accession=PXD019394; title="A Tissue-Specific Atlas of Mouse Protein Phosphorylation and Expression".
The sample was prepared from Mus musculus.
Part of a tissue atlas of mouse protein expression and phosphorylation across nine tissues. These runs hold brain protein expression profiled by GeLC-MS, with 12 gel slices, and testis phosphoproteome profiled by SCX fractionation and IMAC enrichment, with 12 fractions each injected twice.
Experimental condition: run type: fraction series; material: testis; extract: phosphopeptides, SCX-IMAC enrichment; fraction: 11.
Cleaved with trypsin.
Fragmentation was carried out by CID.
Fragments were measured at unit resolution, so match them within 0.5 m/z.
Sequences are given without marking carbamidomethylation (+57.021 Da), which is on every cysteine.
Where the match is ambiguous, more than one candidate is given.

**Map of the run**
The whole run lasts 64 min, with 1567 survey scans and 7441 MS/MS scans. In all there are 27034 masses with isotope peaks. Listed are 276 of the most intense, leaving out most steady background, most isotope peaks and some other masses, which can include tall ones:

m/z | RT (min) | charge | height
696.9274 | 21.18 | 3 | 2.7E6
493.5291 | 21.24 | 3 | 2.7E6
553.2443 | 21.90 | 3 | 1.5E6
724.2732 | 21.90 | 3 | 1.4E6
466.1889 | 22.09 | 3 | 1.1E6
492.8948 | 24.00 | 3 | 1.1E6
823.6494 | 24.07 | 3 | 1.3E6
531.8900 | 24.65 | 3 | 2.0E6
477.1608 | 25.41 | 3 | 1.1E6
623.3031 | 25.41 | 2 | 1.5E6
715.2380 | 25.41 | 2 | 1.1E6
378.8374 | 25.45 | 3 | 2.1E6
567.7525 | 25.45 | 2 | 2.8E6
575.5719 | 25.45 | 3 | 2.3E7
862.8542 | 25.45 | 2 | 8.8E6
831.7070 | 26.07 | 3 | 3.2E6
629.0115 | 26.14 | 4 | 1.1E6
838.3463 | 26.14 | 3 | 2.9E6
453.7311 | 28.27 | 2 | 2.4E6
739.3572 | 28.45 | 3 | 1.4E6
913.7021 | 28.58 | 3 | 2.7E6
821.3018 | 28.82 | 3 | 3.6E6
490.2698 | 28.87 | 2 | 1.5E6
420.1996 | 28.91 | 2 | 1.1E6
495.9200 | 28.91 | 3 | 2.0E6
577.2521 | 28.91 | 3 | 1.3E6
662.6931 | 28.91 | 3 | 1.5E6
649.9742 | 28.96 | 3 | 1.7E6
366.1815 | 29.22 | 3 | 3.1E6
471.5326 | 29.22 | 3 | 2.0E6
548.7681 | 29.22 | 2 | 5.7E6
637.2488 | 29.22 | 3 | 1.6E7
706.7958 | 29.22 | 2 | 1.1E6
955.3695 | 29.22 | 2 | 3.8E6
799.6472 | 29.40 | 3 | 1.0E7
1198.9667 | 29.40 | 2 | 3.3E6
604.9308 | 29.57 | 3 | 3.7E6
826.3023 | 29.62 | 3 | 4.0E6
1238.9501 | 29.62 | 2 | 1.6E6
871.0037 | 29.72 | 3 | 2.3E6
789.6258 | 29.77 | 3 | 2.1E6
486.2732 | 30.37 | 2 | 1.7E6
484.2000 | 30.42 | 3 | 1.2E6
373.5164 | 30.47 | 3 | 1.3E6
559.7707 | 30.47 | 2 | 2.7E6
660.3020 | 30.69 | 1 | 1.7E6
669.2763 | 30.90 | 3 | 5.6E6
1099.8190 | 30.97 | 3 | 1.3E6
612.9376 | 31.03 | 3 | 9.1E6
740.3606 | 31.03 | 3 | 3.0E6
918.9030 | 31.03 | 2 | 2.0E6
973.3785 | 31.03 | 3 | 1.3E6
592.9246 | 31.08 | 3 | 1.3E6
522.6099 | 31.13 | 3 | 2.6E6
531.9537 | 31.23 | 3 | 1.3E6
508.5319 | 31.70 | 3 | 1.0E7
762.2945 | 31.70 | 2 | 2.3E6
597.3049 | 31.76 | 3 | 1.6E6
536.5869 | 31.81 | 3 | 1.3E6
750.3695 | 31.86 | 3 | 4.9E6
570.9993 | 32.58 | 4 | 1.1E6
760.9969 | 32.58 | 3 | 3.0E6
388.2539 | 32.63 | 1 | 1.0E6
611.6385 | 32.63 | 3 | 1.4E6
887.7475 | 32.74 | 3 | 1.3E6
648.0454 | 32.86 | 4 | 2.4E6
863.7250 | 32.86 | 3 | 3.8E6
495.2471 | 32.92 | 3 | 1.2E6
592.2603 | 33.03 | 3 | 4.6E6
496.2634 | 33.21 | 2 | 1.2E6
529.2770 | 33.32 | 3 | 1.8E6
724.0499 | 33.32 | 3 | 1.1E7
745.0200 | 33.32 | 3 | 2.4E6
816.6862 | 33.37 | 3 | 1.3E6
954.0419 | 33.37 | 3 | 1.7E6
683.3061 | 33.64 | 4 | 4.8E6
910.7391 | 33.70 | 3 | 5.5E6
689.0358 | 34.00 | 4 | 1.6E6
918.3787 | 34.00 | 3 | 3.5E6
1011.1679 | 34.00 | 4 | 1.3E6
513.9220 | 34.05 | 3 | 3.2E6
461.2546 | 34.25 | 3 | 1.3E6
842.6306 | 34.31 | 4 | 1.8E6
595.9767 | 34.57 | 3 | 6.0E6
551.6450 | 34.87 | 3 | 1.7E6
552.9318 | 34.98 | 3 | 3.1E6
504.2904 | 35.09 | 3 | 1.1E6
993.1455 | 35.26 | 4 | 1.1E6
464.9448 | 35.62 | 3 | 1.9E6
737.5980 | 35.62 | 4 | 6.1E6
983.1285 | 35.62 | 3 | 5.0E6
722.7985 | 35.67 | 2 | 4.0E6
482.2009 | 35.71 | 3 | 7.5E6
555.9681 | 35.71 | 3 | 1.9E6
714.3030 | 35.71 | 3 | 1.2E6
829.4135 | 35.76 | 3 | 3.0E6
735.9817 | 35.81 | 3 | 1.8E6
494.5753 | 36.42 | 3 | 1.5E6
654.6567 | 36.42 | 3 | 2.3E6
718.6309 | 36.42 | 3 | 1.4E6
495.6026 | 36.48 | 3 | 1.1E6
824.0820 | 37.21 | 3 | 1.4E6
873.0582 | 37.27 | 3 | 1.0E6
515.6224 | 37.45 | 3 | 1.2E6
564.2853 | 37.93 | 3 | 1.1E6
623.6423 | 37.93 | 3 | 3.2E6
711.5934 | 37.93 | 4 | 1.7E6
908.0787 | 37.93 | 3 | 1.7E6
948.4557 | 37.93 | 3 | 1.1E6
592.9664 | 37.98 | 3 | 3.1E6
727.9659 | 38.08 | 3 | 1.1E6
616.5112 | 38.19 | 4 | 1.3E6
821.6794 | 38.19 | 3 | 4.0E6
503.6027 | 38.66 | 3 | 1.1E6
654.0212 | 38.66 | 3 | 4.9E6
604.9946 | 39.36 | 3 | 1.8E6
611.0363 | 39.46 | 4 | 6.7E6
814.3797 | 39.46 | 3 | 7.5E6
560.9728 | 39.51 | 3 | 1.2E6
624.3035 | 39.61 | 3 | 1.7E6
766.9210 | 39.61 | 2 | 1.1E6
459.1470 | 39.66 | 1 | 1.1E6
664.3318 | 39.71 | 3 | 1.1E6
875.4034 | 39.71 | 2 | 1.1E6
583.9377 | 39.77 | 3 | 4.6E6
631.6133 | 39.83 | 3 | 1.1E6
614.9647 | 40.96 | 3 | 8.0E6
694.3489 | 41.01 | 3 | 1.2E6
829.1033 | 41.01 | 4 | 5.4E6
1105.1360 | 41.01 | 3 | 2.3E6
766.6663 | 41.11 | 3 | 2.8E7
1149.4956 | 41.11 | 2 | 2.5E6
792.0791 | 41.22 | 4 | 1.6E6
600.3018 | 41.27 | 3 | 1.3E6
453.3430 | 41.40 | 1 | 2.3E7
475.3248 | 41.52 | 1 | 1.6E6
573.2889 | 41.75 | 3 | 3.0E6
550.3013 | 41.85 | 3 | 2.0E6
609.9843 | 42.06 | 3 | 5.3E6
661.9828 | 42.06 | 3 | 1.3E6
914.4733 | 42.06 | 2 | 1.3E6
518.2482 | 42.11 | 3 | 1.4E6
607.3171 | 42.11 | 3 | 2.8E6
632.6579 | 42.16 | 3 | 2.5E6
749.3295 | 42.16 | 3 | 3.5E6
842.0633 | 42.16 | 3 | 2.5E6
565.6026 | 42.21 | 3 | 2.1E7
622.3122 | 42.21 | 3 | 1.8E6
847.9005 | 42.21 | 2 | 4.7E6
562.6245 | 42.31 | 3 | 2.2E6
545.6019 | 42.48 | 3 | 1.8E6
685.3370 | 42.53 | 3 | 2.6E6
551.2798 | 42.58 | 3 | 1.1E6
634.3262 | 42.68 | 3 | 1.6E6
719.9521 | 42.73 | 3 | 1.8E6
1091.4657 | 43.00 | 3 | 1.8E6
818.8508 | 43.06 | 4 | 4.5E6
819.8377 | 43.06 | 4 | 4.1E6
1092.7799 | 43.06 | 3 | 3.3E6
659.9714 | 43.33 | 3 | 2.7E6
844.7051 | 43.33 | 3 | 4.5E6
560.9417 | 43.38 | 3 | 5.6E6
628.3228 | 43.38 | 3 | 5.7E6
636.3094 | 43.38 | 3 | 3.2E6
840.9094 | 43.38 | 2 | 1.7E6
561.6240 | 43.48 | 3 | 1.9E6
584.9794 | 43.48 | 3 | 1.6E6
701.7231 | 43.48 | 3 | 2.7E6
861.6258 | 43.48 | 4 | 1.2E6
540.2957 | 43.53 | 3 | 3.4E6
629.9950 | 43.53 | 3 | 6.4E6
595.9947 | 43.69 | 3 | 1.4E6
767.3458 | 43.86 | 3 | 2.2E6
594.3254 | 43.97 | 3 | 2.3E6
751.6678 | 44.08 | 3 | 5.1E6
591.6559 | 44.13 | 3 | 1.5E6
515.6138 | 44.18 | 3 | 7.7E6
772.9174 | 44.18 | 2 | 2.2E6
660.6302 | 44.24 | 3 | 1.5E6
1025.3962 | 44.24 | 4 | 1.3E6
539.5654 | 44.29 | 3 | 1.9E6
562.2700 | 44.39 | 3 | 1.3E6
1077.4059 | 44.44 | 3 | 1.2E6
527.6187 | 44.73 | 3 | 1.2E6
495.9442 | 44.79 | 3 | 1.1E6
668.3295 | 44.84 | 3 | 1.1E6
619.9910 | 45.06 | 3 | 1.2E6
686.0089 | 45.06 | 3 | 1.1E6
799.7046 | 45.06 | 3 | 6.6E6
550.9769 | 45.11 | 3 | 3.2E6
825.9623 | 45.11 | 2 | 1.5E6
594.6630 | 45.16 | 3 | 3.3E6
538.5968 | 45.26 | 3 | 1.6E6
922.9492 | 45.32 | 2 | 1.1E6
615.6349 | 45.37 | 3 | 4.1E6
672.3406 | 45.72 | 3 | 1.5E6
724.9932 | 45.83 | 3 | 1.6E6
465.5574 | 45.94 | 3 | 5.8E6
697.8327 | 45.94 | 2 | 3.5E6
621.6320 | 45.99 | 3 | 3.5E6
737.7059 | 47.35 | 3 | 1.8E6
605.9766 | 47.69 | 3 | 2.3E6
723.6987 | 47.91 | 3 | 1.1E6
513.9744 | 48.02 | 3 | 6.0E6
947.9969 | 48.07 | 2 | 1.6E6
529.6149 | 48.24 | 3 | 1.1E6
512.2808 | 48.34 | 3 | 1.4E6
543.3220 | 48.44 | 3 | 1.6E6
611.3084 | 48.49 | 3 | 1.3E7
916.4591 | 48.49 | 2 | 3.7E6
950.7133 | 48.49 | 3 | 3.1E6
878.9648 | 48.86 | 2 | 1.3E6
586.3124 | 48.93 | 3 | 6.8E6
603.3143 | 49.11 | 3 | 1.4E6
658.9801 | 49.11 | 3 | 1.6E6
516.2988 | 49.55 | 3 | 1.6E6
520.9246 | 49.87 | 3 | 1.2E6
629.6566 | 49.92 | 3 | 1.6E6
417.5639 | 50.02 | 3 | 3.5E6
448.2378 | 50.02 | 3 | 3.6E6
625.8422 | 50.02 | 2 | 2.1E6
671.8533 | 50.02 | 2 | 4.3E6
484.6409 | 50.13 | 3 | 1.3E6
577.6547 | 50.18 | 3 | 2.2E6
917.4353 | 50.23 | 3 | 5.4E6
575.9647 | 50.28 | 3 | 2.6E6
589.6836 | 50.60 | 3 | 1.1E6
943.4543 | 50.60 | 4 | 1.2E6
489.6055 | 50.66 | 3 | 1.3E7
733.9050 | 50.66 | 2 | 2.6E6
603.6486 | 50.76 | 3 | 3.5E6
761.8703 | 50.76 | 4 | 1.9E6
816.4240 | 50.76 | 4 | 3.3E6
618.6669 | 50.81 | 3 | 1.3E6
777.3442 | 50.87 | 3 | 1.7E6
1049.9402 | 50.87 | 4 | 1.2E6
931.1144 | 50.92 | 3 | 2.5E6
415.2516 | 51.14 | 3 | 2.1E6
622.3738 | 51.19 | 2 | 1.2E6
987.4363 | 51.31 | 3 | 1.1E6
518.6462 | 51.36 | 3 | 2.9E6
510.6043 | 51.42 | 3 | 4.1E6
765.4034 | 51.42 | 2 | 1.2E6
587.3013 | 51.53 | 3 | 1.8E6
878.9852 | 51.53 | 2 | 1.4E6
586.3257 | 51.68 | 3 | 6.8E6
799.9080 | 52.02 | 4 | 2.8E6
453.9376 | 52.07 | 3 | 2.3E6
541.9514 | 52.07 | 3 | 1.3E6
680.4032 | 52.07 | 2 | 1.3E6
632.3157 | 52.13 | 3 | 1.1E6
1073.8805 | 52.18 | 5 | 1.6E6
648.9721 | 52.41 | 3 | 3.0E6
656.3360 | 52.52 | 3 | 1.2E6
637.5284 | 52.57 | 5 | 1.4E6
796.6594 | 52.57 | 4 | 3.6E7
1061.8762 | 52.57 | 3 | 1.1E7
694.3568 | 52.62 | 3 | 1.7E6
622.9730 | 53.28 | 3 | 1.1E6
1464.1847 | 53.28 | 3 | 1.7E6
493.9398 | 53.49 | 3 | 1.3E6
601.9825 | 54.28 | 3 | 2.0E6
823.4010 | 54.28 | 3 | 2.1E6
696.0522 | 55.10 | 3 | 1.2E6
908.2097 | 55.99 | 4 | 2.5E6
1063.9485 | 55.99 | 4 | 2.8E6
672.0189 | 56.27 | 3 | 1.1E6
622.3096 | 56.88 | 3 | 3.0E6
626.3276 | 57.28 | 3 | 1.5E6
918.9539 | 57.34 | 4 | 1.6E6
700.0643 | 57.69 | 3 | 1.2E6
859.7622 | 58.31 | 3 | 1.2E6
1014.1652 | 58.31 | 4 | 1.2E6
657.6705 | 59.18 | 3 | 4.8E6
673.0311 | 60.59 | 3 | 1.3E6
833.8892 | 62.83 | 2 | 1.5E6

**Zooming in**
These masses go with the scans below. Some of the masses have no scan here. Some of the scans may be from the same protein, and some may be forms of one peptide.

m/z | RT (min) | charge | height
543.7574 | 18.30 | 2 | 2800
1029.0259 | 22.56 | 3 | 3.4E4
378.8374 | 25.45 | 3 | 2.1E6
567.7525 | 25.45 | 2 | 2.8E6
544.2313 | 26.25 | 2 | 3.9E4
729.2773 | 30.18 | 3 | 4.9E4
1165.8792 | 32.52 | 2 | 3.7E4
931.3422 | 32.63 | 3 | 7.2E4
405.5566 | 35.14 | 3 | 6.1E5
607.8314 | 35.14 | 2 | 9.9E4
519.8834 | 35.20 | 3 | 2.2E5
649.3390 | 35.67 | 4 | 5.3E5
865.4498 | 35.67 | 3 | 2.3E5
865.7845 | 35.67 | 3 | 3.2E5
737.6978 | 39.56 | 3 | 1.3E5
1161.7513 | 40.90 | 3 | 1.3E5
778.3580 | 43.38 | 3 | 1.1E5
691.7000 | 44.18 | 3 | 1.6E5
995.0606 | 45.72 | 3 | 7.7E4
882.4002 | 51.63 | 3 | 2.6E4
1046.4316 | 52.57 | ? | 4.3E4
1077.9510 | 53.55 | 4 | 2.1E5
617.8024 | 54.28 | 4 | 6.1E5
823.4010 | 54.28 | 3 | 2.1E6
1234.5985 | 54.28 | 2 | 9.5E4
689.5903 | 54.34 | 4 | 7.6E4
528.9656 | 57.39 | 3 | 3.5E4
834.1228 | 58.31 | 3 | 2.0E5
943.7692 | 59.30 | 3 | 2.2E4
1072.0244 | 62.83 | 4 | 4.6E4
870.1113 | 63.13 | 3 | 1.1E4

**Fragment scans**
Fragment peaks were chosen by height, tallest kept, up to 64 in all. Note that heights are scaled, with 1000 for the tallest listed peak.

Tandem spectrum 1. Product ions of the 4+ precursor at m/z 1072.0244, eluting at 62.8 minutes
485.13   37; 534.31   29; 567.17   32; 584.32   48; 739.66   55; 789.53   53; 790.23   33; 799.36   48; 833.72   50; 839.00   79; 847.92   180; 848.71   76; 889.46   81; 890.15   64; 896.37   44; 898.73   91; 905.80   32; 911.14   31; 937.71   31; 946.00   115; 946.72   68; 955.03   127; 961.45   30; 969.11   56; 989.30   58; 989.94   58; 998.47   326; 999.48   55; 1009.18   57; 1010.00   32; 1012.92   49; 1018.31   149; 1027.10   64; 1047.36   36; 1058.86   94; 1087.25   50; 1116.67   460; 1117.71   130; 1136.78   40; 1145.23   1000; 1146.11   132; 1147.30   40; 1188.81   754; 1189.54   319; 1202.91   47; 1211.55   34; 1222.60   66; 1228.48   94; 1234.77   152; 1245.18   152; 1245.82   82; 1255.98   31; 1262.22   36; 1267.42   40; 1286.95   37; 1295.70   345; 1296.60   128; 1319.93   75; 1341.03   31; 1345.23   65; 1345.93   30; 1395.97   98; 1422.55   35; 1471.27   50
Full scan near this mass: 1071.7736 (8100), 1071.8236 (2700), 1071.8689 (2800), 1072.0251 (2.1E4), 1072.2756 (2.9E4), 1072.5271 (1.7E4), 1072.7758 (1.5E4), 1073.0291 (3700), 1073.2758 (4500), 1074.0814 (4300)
Call: CPAGVVPACHNSEDTVTISGPQAAVNEFVEQLKQEGVFAK isolated at M+1
Confidence: 90%
Protein: Fatty acid synthase (Fasn, P19096)
Ions assigned: y21++ 1145.23, y22++ 1188.81, y20++ 1116.67, y24++ 1295.70, b19++ 998.47, b16++ 847.92, y23++ 1245.18, y34+++ 1234.77, b20-H2O++ or b20-NH3++ 1018.31, b18++ 955.03, b18-H2O++ 946.00, y26++ 1395.97, y34-H2O+++ 1228.48, b17++ 898.73, y8-NH3+ or b17-H2O++ 889.46, y25++ 1345.23, b20++ 1027.10, b6+ 584.32, b5+ 485.13

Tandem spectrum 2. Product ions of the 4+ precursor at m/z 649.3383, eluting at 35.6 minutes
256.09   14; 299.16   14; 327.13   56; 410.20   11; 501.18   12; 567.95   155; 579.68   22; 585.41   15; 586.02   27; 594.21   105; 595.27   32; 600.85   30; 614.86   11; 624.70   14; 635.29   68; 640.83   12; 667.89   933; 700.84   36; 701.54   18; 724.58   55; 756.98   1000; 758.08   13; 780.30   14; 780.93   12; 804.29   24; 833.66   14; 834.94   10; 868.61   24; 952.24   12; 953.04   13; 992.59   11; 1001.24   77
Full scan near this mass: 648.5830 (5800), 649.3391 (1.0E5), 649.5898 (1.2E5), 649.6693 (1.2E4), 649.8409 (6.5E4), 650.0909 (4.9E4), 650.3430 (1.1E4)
Call: ALAAPAVPPAPGPPGPRS[Phospho]PQREPQR
Confidence: 90%
Protein: Serine/threonine-protein kinase PAK 4 (Pak4, Q8BTW9)
Ions assigned: y21+++ 756.98, y18+++ 667.89, y9-H3PO4++ 567.95, b7+ 594.21, b4+ 327.13, y20+++ 724.58, y19+++ 700.84, y23+++ 804.29, y15++ 868.61

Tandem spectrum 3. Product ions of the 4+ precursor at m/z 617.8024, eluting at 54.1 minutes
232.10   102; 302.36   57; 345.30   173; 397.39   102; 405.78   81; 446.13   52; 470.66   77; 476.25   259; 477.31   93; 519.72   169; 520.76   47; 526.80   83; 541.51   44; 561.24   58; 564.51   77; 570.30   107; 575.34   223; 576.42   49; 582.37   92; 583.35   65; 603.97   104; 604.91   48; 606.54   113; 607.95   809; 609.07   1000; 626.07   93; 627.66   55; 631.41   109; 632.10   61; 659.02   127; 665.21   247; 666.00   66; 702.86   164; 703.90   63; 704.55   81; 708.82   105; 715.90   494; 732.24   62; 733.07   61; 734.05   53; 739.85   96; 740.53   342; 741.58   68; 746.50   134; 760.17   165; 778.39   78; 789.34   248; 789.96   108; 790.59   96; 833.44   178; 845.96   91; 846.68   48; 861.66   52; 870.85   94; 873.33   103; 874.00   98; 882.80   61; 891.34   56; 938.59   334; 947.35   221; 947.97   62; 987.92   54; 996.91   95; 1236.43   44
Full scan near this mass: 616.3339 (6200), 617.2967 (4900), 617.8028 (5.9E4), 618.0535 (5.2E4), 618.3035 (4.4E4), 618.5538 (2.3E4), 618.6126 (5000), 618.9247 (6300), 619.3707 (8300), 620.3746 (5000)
Call: ERS[Phospho]PVELFTDPGEKVEVMLGR
Confidence: 99%
Protein: RIKEN cDNA 1700013H16 gene (1700013H16Rik, Q9DAC5)
Ions assigned: y11++ 607.95, y13++ 715.90, b19-H2O+++ 740.53, b16-H2O++ 938.59, y4+ 476.25, y14++ 789.34, y12++ or b17+++ 665.21, y5+ 575.34, b16++ 947.35, b14++ 833.44, y3+ 345.30, b8++ 519.72, b19+++ 746.50, b5-H2O+ 631.41, b9++ 570.30, b18+++ 708.82, b7-H2O+ 873.33, b7-H3PO4++ 397.39, y2+ 232.10, b15-H2O++ 874.00, b17++ 996.91, y4+ M+1 477.31, y15++ 845.96, y14+++ 526.80, y11+++ 405.78, y6+ 704.55, b6+ 778.39, y15+++ 564.51, b8-H3PO4++ 470.66, b15++ 882.80, b7+ 891.34, b7++ 446.13, y5+ M+1 576.42

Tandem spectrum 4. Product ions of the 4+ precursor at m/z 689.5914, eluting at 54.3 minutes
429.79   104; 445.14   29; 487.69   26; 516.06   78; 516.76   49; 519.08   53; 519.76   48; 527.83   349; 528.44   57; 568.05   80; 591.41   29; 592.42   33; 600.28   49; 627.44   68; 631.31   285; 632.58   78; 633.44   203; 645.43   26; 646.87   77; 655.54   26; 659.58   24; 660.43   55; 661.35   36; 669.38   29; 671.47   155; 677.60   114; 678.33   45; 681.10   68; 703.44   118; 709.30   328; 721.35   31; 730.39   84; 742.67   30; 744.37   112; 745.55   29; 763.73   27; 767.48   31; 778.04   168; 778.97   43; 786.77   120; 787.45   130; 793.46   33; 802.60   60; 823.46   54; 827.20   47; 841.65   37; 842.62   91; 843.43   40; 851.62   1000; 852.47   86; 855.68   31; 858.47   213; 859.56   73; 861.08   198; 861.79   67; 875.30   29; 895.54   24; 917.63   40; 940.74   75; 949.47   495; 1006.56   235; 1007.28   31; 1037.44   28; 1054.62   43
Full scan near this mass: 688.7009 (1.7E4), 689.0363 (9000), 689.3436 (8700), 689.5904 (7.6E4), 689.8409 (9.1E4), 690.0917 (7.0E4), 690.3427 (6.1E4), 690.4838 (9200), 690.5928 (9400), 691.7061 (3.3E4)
Call: DRSSS[Phospho]APNVHINTIEPVNIDDLIR
Confidence: 35%
Not ruled out: DRSS[Phospho]SAPNVHINTIEPVNIDDLIR (25%); DRS[Phospho]SSAPNVHINTIEPVNIDDLIR (25%); DRSSSAPNVHINT[Phospho]IEPVNIDDLIR (10%)
Protein: Serine/threonine-protein kinase B-raf (Braf, P28028)
Ions assigned (best match): b15++ 851.62, b17++ 949.47, y9++ 527.83, b19+++ 709.30, y5+ 631.31, b18++ 1006.56, y7+ 858.47, b17+++ 633.44, b23+++ 861.08, b14-H2O++ 778.04, b14++ 786.77, y6+ 744.37, y7++ 429.79, b15-H2O++ 842.62, b13++ 730.39, y7+ M+1 859.56, b15-H3PO4++ 802.60, y9+ 1054.62, y6+ M+1 745.55

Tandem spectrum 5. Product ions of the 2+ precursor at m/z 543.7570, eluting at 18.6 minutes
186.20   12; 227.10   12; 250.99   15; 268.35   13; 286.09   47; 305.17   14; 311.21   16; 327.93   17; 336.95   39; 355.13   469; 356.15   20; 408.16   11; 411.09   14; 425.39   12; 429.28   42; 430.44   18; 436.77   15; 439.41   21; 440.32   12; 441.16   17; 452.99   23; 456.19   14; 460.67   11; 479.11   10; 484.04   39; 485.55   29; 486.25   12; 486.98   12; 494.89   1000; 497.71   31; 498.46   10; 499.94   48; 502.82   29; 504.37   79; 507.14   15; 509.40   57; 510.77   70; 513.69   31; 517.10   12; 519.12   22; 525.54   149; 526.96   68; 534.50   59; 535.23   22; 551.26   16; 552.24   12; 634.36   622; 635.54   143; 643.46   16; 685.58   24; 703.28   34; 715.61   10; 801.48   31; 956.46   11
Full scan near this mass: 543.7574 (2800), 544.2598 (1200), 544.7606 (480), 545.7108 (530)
Call: RES[Phospho]PPPPAR
Confidence: 90%
Protein: Serine/threonine-protein kinase PAK 4 (Pak4, Q8BTW9)
Ions assigned: prec-H3PO4++ 494.89, y6+ 634.36, b3-H3PO4+ 355.13, y6+ M+1 635.54, b2+ 286.09, y7-H3PO4+ 703.28, y7+ 801.48, b3+ 452.99, b3-H3PO4+ M+1 356.15

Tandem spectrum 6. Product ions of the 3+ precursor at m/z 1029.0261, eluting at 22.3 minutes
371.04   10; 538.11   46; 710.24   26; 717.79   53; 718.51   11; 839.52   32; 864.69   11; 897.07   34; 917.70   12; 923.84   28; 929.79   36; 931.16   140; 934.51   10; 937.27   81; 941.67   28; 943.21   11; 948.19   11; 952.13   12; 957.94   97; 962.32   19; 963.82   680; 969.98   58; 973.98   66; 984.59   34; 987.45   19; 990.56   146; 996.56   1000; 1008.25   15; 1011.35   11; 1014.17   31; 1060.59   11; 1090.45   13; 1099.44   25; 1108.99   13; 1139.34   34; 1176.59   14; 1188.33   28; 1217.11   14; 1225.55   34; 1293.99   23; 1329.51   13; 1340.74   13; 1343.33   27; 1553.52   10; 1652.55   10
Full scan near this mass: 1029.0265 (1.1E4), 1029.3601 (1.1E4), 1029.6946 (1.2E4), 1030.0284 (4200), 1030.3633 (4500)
Call: AEEGGES[Phospho]EGDAS[Phospho]EKDAKEGGS[Phospho]DGDHPER
Confidence: 65%
Protein: 17S U2 SnRNP complex component HTATSF1 (Htatsf1, Q8BGC0), if the peptide is right
Ions assigned: prec-H3PO4+++ 996.56, b18++ 990.56, y18-H3PO4++ 973.98, b19-H3PO4++ 969.98, y13++ 717.79, y4+ 538.11, y26-H3PO4+++ 929.79, b24-H3PO4++ 1225.55, b22-H3PO4++ 1139.34, y15++ 839.52, b22++ 1188.33, b18-H3PO4++ 941.67, b25++ 1343.33, y6+ 710.24, b25-H3PO4++ 1293.99, b15-H3PO4+ 1553.52

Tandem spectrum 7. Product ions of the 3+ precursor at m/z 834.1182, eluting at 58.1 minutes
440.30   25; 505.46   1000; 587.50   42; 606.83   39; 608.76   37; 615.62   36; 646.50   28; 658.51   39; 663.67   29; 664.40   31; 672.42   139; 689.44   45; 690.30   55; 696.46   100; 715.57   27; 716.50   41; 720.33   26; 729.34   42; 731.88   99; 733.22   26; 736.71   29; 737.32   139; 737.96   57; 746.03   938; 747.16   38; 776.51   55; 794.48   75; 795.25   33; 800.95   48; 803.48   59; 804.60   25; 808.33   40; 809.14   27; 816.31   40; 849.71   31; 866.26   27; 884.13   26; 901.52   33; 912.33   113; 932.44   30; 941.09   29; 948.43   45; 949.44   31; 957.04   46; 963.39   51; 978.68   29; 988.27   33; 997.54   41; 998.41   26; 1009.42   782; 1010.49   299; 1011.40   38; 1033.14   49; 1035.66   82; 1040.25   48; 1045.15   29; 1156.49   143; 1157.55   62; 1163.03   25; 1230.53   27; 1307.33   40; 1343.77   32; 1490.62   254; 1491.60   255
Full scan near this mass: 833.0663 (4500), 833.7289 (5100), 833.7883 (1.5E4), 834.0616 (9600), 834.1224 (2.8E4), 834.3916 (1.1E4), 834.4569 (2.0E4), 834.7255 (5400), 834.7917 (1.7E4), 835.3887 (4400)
Call: VHLTGINVNPNALFPPVEFPAPR isolated at M+1
Confidence: 90%
Protein: Fatty acid synthase (Fasn, P19096)
Ions assigned: y9++ 505.46, b14++ 746.03, y9+ 1009.42, y9+ M+1 1010.49, b14+ M+1 1491.60, b14+ 1490.62, y10+ 1156.49, b13++ 672.42, b14-NH3++ or b14-H2O++ 737.32, y8+ 912.33, b15++ 794.48, y10+ M+1 1157.55, y14++ 776.51, b18++ 957.04, b9+ 948.43, b8-H2O+ 816.31, b13+ 1343.77, b9+ M+1 949.44, b12+ 1230.53, b22++ 1163.03, y4+ 440.30

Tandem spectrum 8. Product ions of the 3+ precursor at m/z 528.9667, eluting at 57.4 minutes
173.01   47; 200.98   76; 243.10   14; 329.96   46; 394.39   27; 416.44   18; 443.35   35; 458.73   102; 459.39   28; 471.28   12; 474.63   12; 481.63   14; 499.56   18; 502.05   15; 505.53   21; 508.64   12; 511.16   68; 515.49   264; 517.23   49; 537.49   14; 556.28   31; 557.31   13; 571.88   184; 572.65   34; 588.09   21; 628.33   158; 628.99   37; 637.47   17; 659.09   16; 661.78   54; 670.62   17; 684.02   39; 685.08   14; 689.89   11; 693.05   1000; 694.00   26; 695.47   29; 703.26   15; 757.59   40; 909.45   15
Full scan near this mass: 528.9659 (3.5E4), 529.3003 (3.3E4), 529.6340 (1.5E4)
Call: AEELLLEEIEKLR
Confidence: 99%
Protein: Dynein regulatory complex protein 9 (Iqcg, Q80W32)
Ions assigned: y11++ 693.05, y8++ 515.49, y9++ 571.88, y10++ 628.33, y7++ 458.73, b2+ 200.98, a2+ 173.01, y12++ 757.59, y11-H2O++ 684.02, b4+ 443.35, b5+ 556.28, y6++ 394.39, y12+++ 505.53, b5+ M+1 557.31

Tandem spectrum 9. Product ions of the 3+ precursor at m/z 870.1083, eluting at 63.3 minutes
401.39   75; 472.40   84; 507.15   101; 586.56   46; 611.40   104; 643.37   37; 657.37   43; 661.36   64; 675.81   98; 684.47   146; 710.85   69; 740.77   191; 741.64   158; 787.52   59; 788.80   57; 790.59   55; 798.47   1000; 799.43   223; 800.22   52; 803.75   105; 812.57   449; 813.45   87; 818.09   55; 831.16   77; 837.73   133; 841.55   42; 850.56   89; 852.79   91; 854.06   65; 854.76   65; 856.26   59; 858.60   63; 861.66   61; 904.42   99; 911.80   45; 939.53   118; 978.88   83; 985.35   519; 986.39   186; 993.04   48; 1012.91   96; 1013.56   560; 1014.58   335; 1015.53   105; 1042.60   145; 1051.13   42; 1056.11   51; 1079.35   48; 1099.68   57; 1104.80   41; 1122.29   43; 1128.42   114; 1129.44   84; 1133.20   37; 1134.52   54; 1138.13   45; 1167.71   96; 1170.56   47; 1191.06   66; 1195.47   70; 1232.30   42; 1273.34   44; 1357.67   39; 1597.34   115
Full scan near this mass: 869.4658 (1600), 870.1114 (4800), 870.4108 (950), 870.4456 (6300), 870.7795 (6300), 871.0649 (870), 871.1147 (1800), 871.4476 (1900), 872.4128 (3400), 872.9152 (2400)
Call: WREGEQAQPLGDLDPEAMLAILR
Confidence: 90%
Protein: Integrator complex assembly factor BRAT1 (Brat1, Q8C3R1)
Ions assigned: b14++ 798.47, y9+ 1013.56, b8+ 985.35, y15++ 812.57, y9+ M+1 1014.58, b13++ 740.77, b8+ M+1 986.39, b12++ 684.47, b15-H2O++ 837.73, y10+ 1128.42, y9++ 507.15, b12-NH3++ or b12-H2O++ 675.81, b18++ 1012.91, y4+ or b3+ 472.40, y10+ M+1 1129.44, y3+ 401.39, b10+ 1195.47, y7+ 787.52, b20++ 1104.80

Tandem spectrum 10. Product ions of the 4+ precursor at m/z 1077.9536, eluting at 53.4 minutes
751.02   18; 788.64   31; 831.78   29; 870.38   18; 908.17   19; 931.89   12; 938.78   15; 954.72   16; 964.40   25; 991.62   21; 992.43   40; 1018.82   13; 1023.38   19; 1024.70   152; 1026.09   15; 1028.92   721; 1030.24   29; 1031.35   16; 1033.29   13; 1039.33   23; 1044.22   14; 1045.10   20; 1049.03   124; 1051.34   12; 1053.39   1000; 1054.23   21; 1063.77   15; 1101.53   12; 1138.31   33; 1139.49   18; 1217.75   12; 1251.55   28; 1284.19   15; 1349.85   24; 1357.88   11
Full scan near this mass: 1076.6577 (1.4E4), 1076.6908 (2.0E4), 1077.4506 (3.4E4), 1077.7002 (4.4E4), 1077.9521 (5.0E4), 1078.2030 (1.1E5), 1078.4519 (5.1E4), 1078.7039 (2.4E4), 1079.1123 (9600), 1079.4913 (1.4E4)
Call: unassigned

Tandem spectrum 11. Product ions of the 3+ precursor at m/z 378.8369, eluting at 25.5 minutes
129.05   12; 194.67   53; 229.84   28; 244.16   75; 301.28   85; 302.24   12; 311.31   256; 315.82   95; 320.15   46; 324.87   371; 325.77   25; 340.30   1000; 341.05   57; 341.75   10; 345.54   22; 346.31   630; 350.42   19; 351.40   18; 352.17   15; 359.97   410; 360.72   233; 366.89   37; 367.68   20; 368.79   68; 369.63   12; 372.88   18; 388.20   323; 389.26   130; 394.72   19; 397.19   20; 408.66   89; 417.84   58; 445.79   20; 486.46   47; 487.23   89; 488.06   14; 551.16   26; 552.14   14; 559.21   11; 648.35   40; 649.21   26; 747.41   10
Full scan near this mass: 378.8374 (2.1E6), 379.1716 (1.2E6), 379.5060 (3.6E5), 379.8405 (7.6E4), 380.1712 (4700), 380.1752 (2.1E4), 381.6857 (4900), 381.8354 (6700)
Call: YRS[Phospho]PYSGPK
Confidence: 99%
Protein: RNA-binding protein 39 (Rbm39, Q8VH51)
Ions assigned: prec-H3PO4+++ 346.31, y6++ 324.87, y4+ 388.20, y6-H2O++ 315.82, b3+ 487.23, y7++ or b6-H2O++ 408.66, y3+ 301.28, b6-H3PO4++ 368.79, b6++ 417.84, y4++ 194.67, b2+ 320.15, y6+ 648.35, y5+ 551.16, b3+ M+1 488.06

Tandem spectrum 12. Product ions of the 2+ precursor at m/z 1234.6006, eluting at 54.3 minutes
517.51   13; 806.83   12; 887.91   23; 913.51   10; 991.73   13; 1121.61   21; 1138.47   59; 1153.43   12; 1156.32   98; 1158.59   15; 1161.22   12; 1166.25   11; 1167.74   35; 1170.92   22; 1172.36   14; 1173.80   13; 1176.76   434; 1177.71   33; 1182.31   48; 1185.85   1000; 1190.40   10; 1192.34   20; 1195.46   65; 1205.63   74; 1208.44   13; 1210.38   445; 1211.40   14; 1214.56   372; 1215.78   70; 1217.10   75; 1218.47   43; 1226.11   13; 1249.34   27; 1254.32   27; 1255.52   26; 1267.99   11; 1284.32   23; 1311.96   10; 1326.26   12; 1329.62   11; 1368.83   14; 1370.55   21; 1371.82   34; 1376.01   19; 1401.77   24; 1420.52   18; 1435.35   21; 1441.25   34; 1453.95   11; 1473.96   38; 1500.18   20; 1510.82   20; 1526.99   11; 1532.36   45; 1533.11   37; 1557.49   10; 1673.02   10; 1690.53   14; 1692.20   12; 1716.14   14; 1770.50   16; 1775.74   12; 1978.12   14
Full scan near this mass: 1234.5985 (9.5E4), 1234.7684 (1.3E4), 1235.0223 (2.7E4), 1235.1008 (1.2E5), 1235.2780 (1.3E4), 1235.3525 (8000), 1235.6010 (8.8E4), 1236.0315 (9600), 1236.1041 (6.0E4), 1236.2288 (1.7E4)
Call: ERS[Phospho]PVELFTDPGEKVEVMLGR
Confidence: 35%
Not ruled out: ERSPVELFT[Phospho]DPGEKVEVMLGR (25%)
Protein: RIKEN cDNA 1700013H16 gene (1700013H16Rik, Q9DAC5), if the peptide is right
Ions assigned (best match): prec-H3PO4++ 1185.85, y11+ 1214.56, b10-H3PO4+ 1156.32, b10+ 1254.32, b9-H2O+ 1121.61

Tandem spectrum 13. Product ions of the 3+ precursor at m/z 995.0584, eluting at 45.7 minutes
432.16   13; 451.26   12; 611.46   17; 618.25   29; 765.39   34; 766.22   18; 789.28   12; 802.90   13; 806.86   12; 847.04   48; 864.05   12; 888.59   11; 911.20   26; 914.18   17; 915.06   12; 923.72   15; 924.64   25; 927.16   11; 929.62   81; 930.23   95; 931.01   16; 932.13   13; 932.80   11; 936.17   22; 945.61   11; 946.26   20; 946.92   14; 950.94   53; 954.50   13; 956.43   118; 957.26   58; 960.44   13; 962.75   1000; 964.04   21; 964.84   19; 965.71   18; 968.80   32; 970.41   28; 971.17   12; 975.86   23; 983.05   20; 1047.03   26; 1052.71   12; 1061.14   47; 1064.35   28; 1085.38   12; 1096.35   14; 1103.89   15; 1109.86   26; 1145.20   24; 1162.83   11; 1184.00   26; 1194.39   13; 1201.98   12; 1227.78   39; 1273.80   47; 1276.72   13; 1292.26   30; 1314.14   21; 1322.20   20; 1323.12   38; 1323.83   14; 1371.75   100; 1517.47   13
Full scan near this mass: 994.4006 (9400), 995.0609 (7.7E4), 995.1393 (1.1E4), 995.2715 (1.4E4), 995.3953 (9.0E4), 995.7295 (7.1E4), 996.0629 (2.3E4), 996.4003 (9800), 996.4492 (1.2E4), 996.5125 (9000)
Call: KLPELNWRS[Phospho]DEEDEDS[Phospho]DFGEEQR
Confidence: 99%
Protein: Glycerol-3-phosphate acyltransferase 1, mitochondrial (Gpam, Q61586)
Ions assigned: prec-H3PO4+++ 962.75, y21++ 1371.75, b13++ 847.04, b17-H3PO4++ 1061.14, b20-H3PO4++ 1227.78, y6+ 765.39, b15++ 968.80, b21-H3PO4++ 1292.26, y5+ 618.25, y9-H3PO4+ 1064.35, b17++ 1109.86, y15-H3PO4++ 924.64, y20-H2O++ 1314.14, y6+ M+1 766.22

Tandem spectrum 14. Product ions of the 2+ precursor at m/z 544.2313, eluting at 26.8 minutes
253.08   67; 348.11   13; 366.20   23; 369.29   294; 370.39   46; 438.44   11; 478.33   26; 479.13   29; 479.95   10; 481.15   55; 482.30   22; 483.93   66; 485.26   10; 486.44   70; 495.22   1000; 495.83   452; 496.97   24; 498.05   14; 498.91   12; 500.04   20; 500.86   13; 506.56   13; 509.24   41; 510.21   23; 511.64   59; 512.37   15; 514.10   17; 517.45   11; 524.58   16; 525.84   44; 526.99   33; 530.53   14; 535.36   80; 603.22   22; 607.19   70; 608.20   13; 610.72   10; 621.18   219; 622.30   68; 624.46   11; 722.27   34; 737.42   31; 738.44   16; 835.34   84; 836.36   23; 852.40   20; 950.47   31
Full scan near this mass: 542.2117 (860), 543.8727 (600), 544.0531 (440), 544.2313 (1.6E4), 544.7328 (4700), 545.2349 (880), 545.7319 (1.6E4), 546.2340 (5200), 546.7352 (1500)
Call: HDLDAS[Phospho]PPR
Confidence: 99%
Protein: BUD13 homolog (Bud13, Q8R149)
Ions assigned: prec-H3PO4++ 495.22, y3+ 369.29, b6-H3PO4+ 621.18, y7+ 835.34, prec-H2O++ 535.36, y5+ 607.19, b6-H3PO4+ M+1 622.30, b2+ 253.08, b4+ 481.15, y3+ M+1 370.39, y5-H3PO4+ 509.24, y6+ 722.27, y7-H3PO4+ 737.42, y8+ 950.47, y7+ M+1 836.36, b3+ 366.20, b4+ M+1 482.30, y8-H3PO4+ 852.40, y7-H3PO4+ M+1 738.44, y5+ M+1 608.20

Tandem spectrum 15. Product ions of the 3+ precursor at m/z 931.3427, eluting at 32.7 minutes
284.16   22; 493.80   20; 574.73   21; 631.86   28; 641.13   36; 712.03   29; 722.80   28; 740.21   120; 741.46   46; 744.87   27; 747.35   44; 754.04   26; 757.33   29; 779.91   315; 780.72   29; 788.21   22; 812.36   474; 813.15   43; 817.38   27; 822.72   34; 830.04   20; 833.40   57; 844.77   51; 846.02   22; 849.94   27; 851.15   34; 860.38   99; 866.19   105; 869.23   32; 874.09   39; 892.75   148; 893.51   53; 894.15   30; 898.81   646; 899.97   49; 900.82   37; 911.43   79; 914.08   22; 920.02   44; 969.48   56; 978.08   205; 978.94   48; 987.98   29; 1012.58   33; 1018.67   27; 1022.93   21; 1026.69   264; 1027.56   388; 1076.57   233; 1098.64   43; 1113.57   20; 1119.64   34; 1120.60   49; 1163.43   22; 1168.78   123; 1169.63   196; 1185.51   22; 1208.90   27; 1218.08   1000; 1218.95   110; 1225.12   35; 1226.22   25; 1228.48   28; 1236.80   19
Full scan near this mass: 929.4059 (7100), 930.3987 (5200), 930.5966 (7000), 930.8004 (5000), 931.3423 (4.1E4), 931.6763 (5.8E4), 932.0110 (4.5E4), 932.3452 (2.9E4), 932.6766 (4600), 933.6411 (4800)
Call: DLEPGEVPS[Phospho]DS[Phospho]DEDAEHRSQS[Phospho]PR
Confidence: 70%
Not ruled out: DLEPGEVPS[Phospho]DSDEDAEHRS[Phospho]QS[Phospho]PR (15%); DLEPGEVPS[Phospho]DS[Phospho]DEDAEHRS[Phospho]QSPR (15%)
Protein: Msx2-interacting protein (Spen, Q62504)
Ions assigned (best match): y20++ 1218.08, prec-H3PO4+++ 898.81, y20+++ 812.36, y19+++ or y20-H3PO4+++ 779.91, y16++ 1026.69, y8+ or y17++ 1076.57, y16-H3PO4++ or y15++ 978.08, y19++ 1169.63, b7+ 740.21, y22-H3PO4+++ 860.38, y19-H3PO4++ 1120.60, b6+ 641.13, y12++ 754.04, y14-H3PO4++ 846.02, b19++ 1113.57

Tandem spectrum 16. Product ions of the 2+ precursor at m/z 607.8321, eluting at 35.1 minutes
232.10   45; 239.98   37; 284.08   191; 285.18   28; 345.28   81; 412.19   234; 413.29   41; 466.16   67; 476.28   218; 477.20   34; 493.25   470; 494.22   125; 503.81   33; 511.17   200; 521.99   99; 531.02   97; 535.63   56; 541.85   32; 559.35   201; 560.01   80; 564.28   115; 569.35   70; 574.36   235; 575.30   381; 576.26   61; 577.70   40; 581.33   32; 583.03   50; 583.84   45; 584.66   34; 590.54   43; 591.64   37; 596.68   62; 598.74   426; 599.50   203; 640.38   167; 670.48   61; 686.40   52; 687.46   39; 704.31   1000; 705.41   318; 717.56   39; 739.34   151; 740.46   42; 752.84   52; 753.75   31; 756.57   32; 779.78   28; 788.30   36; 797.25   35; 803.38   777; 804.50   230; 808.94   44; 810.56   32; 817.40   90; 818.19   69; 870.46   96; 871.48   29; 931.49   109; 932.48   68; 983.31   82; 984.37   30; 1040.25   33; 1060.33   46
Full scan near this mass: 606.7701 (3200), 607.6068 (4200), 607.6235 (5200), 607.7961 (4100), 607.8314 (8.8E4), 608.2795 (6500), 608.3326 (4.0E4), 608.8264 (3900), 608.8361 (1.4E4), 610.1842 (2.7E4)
Against scan 3, this peptide measures about 1253.53 Da lighter. Recurring here: that scan's y2+, y3+, y4+, y5+ and y6+.
Call: PGEKVEVMLGR
Confidence: 99%
Protein: RIKEN cDNA 1700013H16 gene (1700013H16Rik, Q9DAC5)
Ions assigned: y6+ 704.31, y7+ 803.38, b5-H2O+ 493.25, prec-H2O++ 598.74, y5+ 575.30, y6+ M+1 705.41, b4+ 412.19, y7+ M+1 804.50, y4+ 476.28, y10++ 559.35, b5+ 511.17, b3+ 284.08, b6+ 640.38, b7+ 739.34, y8+ 931.49, y9-H2O++ 521.99, y9++ 531.02, b8+ 870.46, y3+ 345.28, y8+ M+1 932.48, y5+ M+1 576.26, y6-H2O+ 686.40, y2+ 232.10, b7+ M+1 740.46, b4+ M+1 413.29, y4+ M+1 477.20, b8+ M+1 871.48

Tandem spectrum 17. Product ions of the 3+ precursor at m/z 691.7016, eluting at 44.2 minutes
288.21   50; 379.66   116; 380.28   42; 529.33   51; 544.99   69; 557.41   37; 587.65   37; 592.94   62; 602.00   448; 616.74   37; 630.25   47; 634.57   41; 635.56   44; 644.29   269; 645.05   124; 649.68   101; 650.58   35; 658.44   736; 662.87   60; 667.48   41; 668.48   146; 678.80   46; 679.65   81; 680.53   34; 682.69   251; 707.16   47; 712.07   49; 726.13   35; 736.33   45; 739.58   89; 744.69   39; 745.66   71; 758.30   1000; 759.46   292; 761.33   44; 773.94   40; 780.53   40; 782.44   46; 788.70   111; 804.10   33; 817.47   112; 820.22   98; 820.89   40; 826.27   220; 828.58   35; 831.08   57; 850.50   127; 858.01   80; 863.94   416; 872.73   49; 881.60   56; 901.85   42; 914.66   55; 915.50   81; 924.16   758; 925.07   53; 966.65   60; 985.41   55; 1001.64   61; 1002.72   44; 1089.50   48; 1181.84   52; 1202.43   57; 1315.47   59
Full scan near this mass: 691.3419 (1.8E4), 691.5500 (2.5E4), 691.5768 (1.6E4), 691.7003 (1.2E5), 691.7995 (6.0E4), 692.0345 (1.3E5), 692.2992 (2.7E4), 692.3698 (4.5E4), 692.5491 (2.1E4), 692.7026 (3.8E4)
Call: ILFSEKEIQNLPENSPSK
Confidence: 95%
Protein: ERO1-like protein beta (Ero1b, Q8R2E9)
Ions assigned: y7+ 758.30, y16++ 924.16, b11++ 658.44, b10++ 602.00, y7+ M+1 759.46, y6-NH3+ 644.29, y15++ 850.50, y7++ 379.66, b9++ 544.99, y9+ 985.41, b12++ 707.16, y10++ 557.41, b14++ 828.58

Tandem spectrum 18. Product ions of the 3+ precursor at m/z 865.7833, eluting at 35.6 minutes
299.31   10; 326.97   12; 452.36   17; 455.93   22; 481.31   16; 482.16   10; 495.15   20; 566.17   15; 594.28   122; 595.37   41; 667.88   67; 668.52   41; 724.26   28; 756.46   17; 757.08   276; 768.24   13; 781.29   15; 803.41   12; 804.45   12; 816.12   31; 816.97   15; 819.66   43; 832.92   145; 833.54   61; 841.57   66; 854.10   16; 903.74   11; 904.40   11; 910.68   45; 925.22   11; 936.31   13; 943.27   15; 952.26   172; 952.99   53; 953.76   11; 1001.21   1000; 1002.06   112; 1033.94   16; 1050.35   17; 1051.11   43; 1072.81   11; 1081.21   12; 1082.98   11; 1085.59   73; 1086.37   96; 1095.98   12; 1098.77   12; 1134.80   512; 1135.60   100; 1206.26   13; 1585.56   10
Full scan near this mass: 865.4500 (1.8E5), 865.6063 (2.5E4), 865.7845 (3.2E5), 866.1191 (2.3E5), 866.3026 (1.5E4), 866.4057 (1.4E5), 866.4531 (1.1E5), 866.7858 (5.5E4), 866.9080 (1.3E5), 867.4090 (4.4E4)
Call: ALAAPAVPPAPGPPGPRS[Phospho]PQREPQR isolated at M+1
Confidence: 40%
Not ruled out: ALAAPAVPPAPGPPGPRS[Phospho]PQ[Deamidated]REPQR (35%); ALAAPAVPPAPGPPGPRS[Phospho]PQREPQ[Deamidated]R (10%)
Protein: Serine/threonine-protein kinase PAK 4 (Pak4, Q8BTW9)
Ions assigned (best match): y18++ 1001.21, y21++ 1134.80, y21+++ 757.08, y17++ or y18-H3PO4++ 952.26, prec-H3PO4+++ 832.92, b7+ 594.28, y20++ 1086.37, y21-H3PO4++ 1085.59, b10-H2O+ 841.57, y7++ 455.93

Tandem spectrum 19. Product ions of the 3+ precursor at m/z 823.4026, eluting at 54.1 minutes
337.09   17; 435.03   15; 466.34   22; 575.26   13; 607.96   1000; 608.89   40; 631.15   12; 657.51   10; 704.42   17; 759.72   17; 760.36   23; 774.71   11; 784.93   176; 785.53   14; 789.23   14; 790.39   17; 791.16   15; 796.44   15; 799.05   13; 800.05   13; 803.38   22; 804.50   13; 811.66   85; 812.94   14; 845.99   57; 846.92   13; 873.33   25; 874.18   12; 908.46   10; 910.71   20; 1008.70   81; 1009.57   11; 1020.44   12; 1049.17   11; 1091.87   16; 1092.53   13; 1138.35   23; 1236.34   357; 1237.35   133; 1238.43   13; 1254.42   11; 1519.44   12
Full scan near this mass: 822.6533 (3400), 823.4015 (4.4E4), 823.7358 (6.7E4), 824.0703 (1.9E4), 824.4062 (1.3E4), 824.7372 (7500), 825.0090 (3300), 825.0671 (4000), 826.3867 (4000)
Call: ERS[Phospho]PVELFTDPGEKVEVMLGR
Confidence: 99%
Protein: RIKEN cDNA 1700013H16 gene (1700013H16Rik, Q9DAC5)
Ions assigned: y11++ 607.96, b10-H2O+ 1236.34, b10-H2O+ M+1 1237.35, y18++ 1008.70, y15++ 845.99, b7-H2O+ 873.33, b20-H2O++ 1138.35, y7+ 803.38, y8++ 466.34, y16++ 910.71, y7+ M+1 804.50, b7-H2O+ M+1 874.18

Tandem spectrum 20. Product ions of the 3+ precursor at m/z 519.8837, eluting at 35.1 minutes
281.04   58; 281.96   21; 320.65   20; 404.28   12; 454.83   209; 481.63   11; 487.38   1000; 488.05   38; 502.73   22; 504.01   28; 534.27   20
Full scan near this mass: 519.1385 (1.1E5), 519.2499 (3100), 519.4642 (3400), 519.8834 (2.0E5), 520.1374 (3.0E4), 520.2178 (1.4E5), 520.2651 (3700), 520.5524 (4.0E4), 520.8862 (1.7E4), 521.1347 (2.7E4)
Call: S[Phospho]RS[Phospho]PYS[Phospho]PVLRR
Confidence: 60%
Protein: Cyclin-dependent kinase 13 (Cdk13, Q69ZA1), if the peptide is right
Ions assigned: prec-H3PO4+++ 487.38, y5++ 320.65

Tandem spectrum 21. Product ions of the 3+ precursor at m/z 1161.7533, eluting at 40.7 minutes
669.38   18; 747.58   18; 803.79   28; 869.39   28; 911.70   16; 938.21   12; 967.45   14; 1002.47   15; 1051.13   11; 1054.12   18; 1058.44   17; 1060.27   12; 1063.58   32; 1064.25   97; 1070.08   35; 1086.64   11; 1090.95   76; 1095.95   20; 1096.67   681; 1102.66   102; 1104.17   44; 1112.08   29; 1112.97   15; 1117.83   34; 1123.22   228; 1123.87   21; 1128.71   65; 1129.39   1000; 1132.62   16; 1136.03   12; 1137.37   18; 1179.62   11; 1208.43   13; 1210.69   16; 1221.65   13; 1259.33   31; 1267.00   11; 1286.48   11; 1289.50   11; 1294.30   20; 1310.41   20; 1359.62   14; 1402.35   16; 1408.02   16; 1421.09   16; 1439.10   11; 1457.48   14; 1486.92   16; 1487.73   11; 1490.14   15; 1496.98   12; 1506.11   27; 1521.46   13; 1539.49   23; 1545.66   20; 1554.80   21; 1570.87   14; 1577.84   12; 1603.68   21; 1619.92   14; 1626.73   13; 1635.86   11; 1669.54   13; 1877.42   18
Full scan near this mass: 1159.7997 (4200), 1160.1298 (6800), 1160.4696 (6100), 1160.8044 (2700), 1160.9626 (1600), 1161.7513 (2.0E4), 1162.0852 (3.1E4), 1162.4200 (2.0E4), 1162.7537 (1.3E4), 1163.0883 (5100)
Call: GRES[Phospho]DEDTEDAS[Phospho]ET[Phospho]DLAKHDEEDYVEMK
Confidence: 60%
Not ruled out: GRES[Phospho]DEDT[Phospho]EDAS[Phospho]ETDLAKHDEEDYVEMK (15%); GRESDEDT[Phospho]EDAS[Phospho]ET[Phospho]DLAKHDEEDYVEMK (10%); GRES[Phospho]DEDT[Phospho]EDASET[Phospho]DLAKHDEEDYVEMK (5%)
Protein: Sin3 histone deacetylase corepressor complex component SDS3 (Suds3, Q8BR65)
Ions assigned (best match): prec-H3PO4+++ 1129.39, y21-H3PO4++ 1259.33, y13++ 803.79, b7+ 869.39, b25++ 1539.49, b26++ 1603.68, b26-H3PO4++ 1554.80

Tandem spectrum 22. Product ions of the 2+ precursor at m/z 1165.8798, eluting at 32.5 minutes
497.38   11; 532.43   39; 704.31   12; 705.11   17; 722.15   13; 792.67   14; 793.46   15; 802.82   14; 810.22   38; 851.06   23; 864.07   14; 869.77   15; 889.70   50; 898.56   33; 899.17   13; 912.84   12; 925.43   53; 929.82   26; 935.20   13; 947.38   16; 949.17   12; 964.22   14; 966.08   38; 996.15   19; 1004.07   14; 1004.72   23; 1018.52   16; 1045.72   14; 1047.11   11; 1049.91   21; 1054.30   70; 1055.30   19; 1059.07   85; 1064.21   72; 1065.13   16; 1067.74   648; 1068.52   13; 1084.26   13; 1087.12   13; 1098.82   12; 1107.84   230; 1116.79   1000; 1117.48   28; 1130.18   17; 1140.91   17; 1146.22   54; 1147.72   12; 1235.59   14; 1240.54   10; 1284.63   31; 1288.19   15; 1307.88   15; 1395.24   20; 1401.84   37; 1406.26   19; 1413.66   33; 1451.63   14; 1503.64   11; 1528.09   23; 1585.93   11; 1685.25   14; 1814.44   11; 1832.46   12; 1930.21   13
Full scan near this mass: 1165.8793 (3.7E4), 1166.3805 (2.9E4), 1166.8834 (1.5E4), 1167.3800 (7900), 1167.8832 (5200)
Call: [Gln->pyro-Glu]-QIDS[Phospho]S[Phospho]EDEDDEDYDNDKR
Confidence: 99%
Protein: Chromodomain-helicase-DNA-binding protein 1 (Chd1, P40201)
Ions assigned: prec-H3PO4++ 1116.79, b9-H3PO4+ 1064.21, y8+ 1054.30, y7+ 925.43, y4+ 532.43, y6+ 810.22, y11+ 1413.66, y10+ 1284.63, y16-H3PO4++ 1004.72, y8+ M+1 1055.30, b6-H3PO4+ 705.11, b9-H3PO4+ M+1 1065.13, b8-H3PO4+ 949.17

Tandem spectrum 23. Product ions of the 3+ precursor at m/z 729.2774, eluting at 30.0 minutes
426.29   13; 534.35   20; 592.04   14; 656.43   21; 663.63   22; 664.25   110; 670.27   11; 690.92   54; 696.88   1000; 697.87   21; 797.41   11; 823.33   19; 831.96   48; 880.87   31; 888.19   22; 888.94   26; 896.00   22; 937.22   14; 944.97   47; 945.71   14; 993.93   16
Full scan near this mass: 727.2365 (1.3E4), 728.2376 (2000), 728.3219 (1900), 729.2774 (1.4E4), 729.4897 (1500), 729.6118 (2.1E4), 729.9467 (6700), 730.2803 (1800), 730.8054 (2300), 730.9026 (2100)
Call: AKILS[Phospho]DS[Phospho]EDCEEKCGER
Confidence: 90%
Protein: Bromodomain and WD repeat-containing protein 1 (Brwd1, Q921C3)
Ions assigned: prec-H3PO4+++ 696.88, y11-H3PO4++ 690.92, y13-H3PO4++ 831.96, y15-H3PO4++ 944.97, y13++ 880.87, y14-H3PO4++ 888.19, y8++ 534.35, b4+ 426.29

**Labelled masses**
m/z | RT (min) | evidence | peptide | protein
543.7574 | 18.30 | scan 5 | RES[Phospho]PPPPAR | Pak4
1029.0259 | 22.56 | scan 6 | AEEGGES[Phospho]EGDAS[Phospho]EKDAKEGGS[Phospho]DGDHPER (uncertain) | Htatsf1, if the peptide is right
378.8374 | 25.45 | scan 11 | YRS[Phospho]PYSGPK | Rbm39
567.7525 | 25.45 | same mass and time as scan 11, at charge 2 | YRS[Phospho]PYSGPK | Rbm39
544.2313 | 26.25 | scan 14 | HDLDAS[Phospho]PPR | Bud13
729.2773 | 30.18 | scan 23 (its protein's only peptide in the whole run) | AKILS[Phospho]DS[Phospho]EDCEEKCGER | Brwd1 (rests on one peptide)
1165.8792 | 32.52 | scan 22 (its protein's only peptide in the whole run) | [Gln->pyro-Glu]-QIDS[Phospho]S[Phospho]EDEDDEDYDNDKR | Chd1 (rests on one peptide)
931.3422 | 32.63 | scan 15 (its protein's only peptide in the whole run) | DLEPGEVPS[Phospho]DS[Phospho]DEDAEHRSQS[Phospho]PR (site uncertain) | Spen (rests on one peptide)
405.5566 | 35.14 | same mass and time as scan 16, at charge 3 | PGEKVEVMLGR | RIKEN cDNA 1700013H16 gene (Q9DAC5)
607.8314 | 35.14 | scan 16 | PGEKVEVMLGR | RIKEN cDNA 1700013H16 gene (Q9DAC5)
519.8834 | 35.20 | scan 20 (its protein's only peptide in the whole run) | S[Phospho]RS[Phospho]PYS[Phospho]PVLRR (uncertain) | Cdk13, if the peptide is right (rests on one peptide)
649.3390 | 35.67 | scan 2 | ALAAPAVPPAPGPPGPRS[Phospho]PQREPQR | Pak4
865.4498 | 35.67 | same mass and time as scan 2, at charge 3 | ALAAPAVPPAPGPPGPRS[Phospho]PQREPQR | Pak4
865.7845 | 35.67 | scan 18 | ALAAPAVPPAPGPPGPRS[Phospho]PQREPQR isolated at M+1 (uncertain) | Pak4
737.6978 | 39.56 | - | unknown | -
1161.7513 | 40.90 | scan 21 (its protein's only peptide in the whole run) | GRES[Phospho]DEDTEDAS[Phospho]ET[Phospho]DLAKHDEEDYVEMK (site uncertain) | Suds3 (rests on one peptide)
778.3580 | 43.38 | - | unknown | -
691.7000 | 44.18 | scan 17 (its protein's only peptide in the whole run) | ILFSEKEIQNLPENSPSK | Ero1b (rests on one peptide)
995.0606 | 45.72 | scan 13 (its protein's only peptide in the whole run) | KLPELNWRS[Phospho]DEEDEDS[Phospho]DFGEEQR | Gpam (rests on one peptide)
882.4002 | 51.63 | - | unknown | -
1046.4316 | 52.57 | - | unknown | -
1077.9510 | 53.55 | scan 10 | unknown | -
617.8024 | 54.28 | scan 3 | ERS[Phospho]PVELFTDPGEKVEVMLGR | RIKEN cDNA 1700013H16 gene (Q9DAC5)
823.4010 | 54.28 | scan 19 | ERS[Phospho]PVELFTDPGEKVEVMLGR | RIKEN cDNA 1700013H16 gene (Q9DAC5)
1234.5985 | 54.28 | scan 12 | ERS[Phospho]PVELFTDPGEKVEVMLGR (only a guess) | RIKEN cDNA 1700013H16 gene (Q9DAC5), if the peptide is right
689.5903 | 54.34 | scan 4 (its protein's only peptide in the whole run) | DRSSS[Phospho]APNVHINTIEPVNIDDLIR (site uncertain) | Braf (rests on one peptide)
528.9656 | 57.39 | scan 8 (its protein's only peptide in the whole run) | AEELLLEEIEKLR | Iqcg (rests on one peptide)
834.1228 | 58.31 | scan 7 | VHLTGINVNPNALFPPVEFPAPR isolated at M+1 | Fasn
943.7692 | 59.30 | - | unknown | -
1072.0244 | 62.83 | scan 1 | CPAGVVPACHNSEDTVTISGPQAAVNEFVEQLKQEGVFAK isolated at M+1 | Fasn
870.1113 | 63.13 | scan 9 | WREGEQAQPLGDLDPEAMLAILR | Brat1

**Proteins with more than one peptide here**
- Scans 1 and 7: 2 peptides of Fatty acid synthase (Fasn, P19096). These scans cover residues 634-673 and 803-825 of its 2504 residues.
- Scans 2, 5 and 18: 2 peptides of Serine/threonine-protein kinase PAK 4 (Pak4, Q8BTW9). These scans cover residues 102-110 and 276-300 of its 593 residues.
- Scans 3, 16 and 19: 2 peptides of RIKEN cDNA 1700013H16 gene (1700013H16Rik, Q9DAC5). These scans cover residues 122-142 of its 291 residues. Scan 12 may belong here too.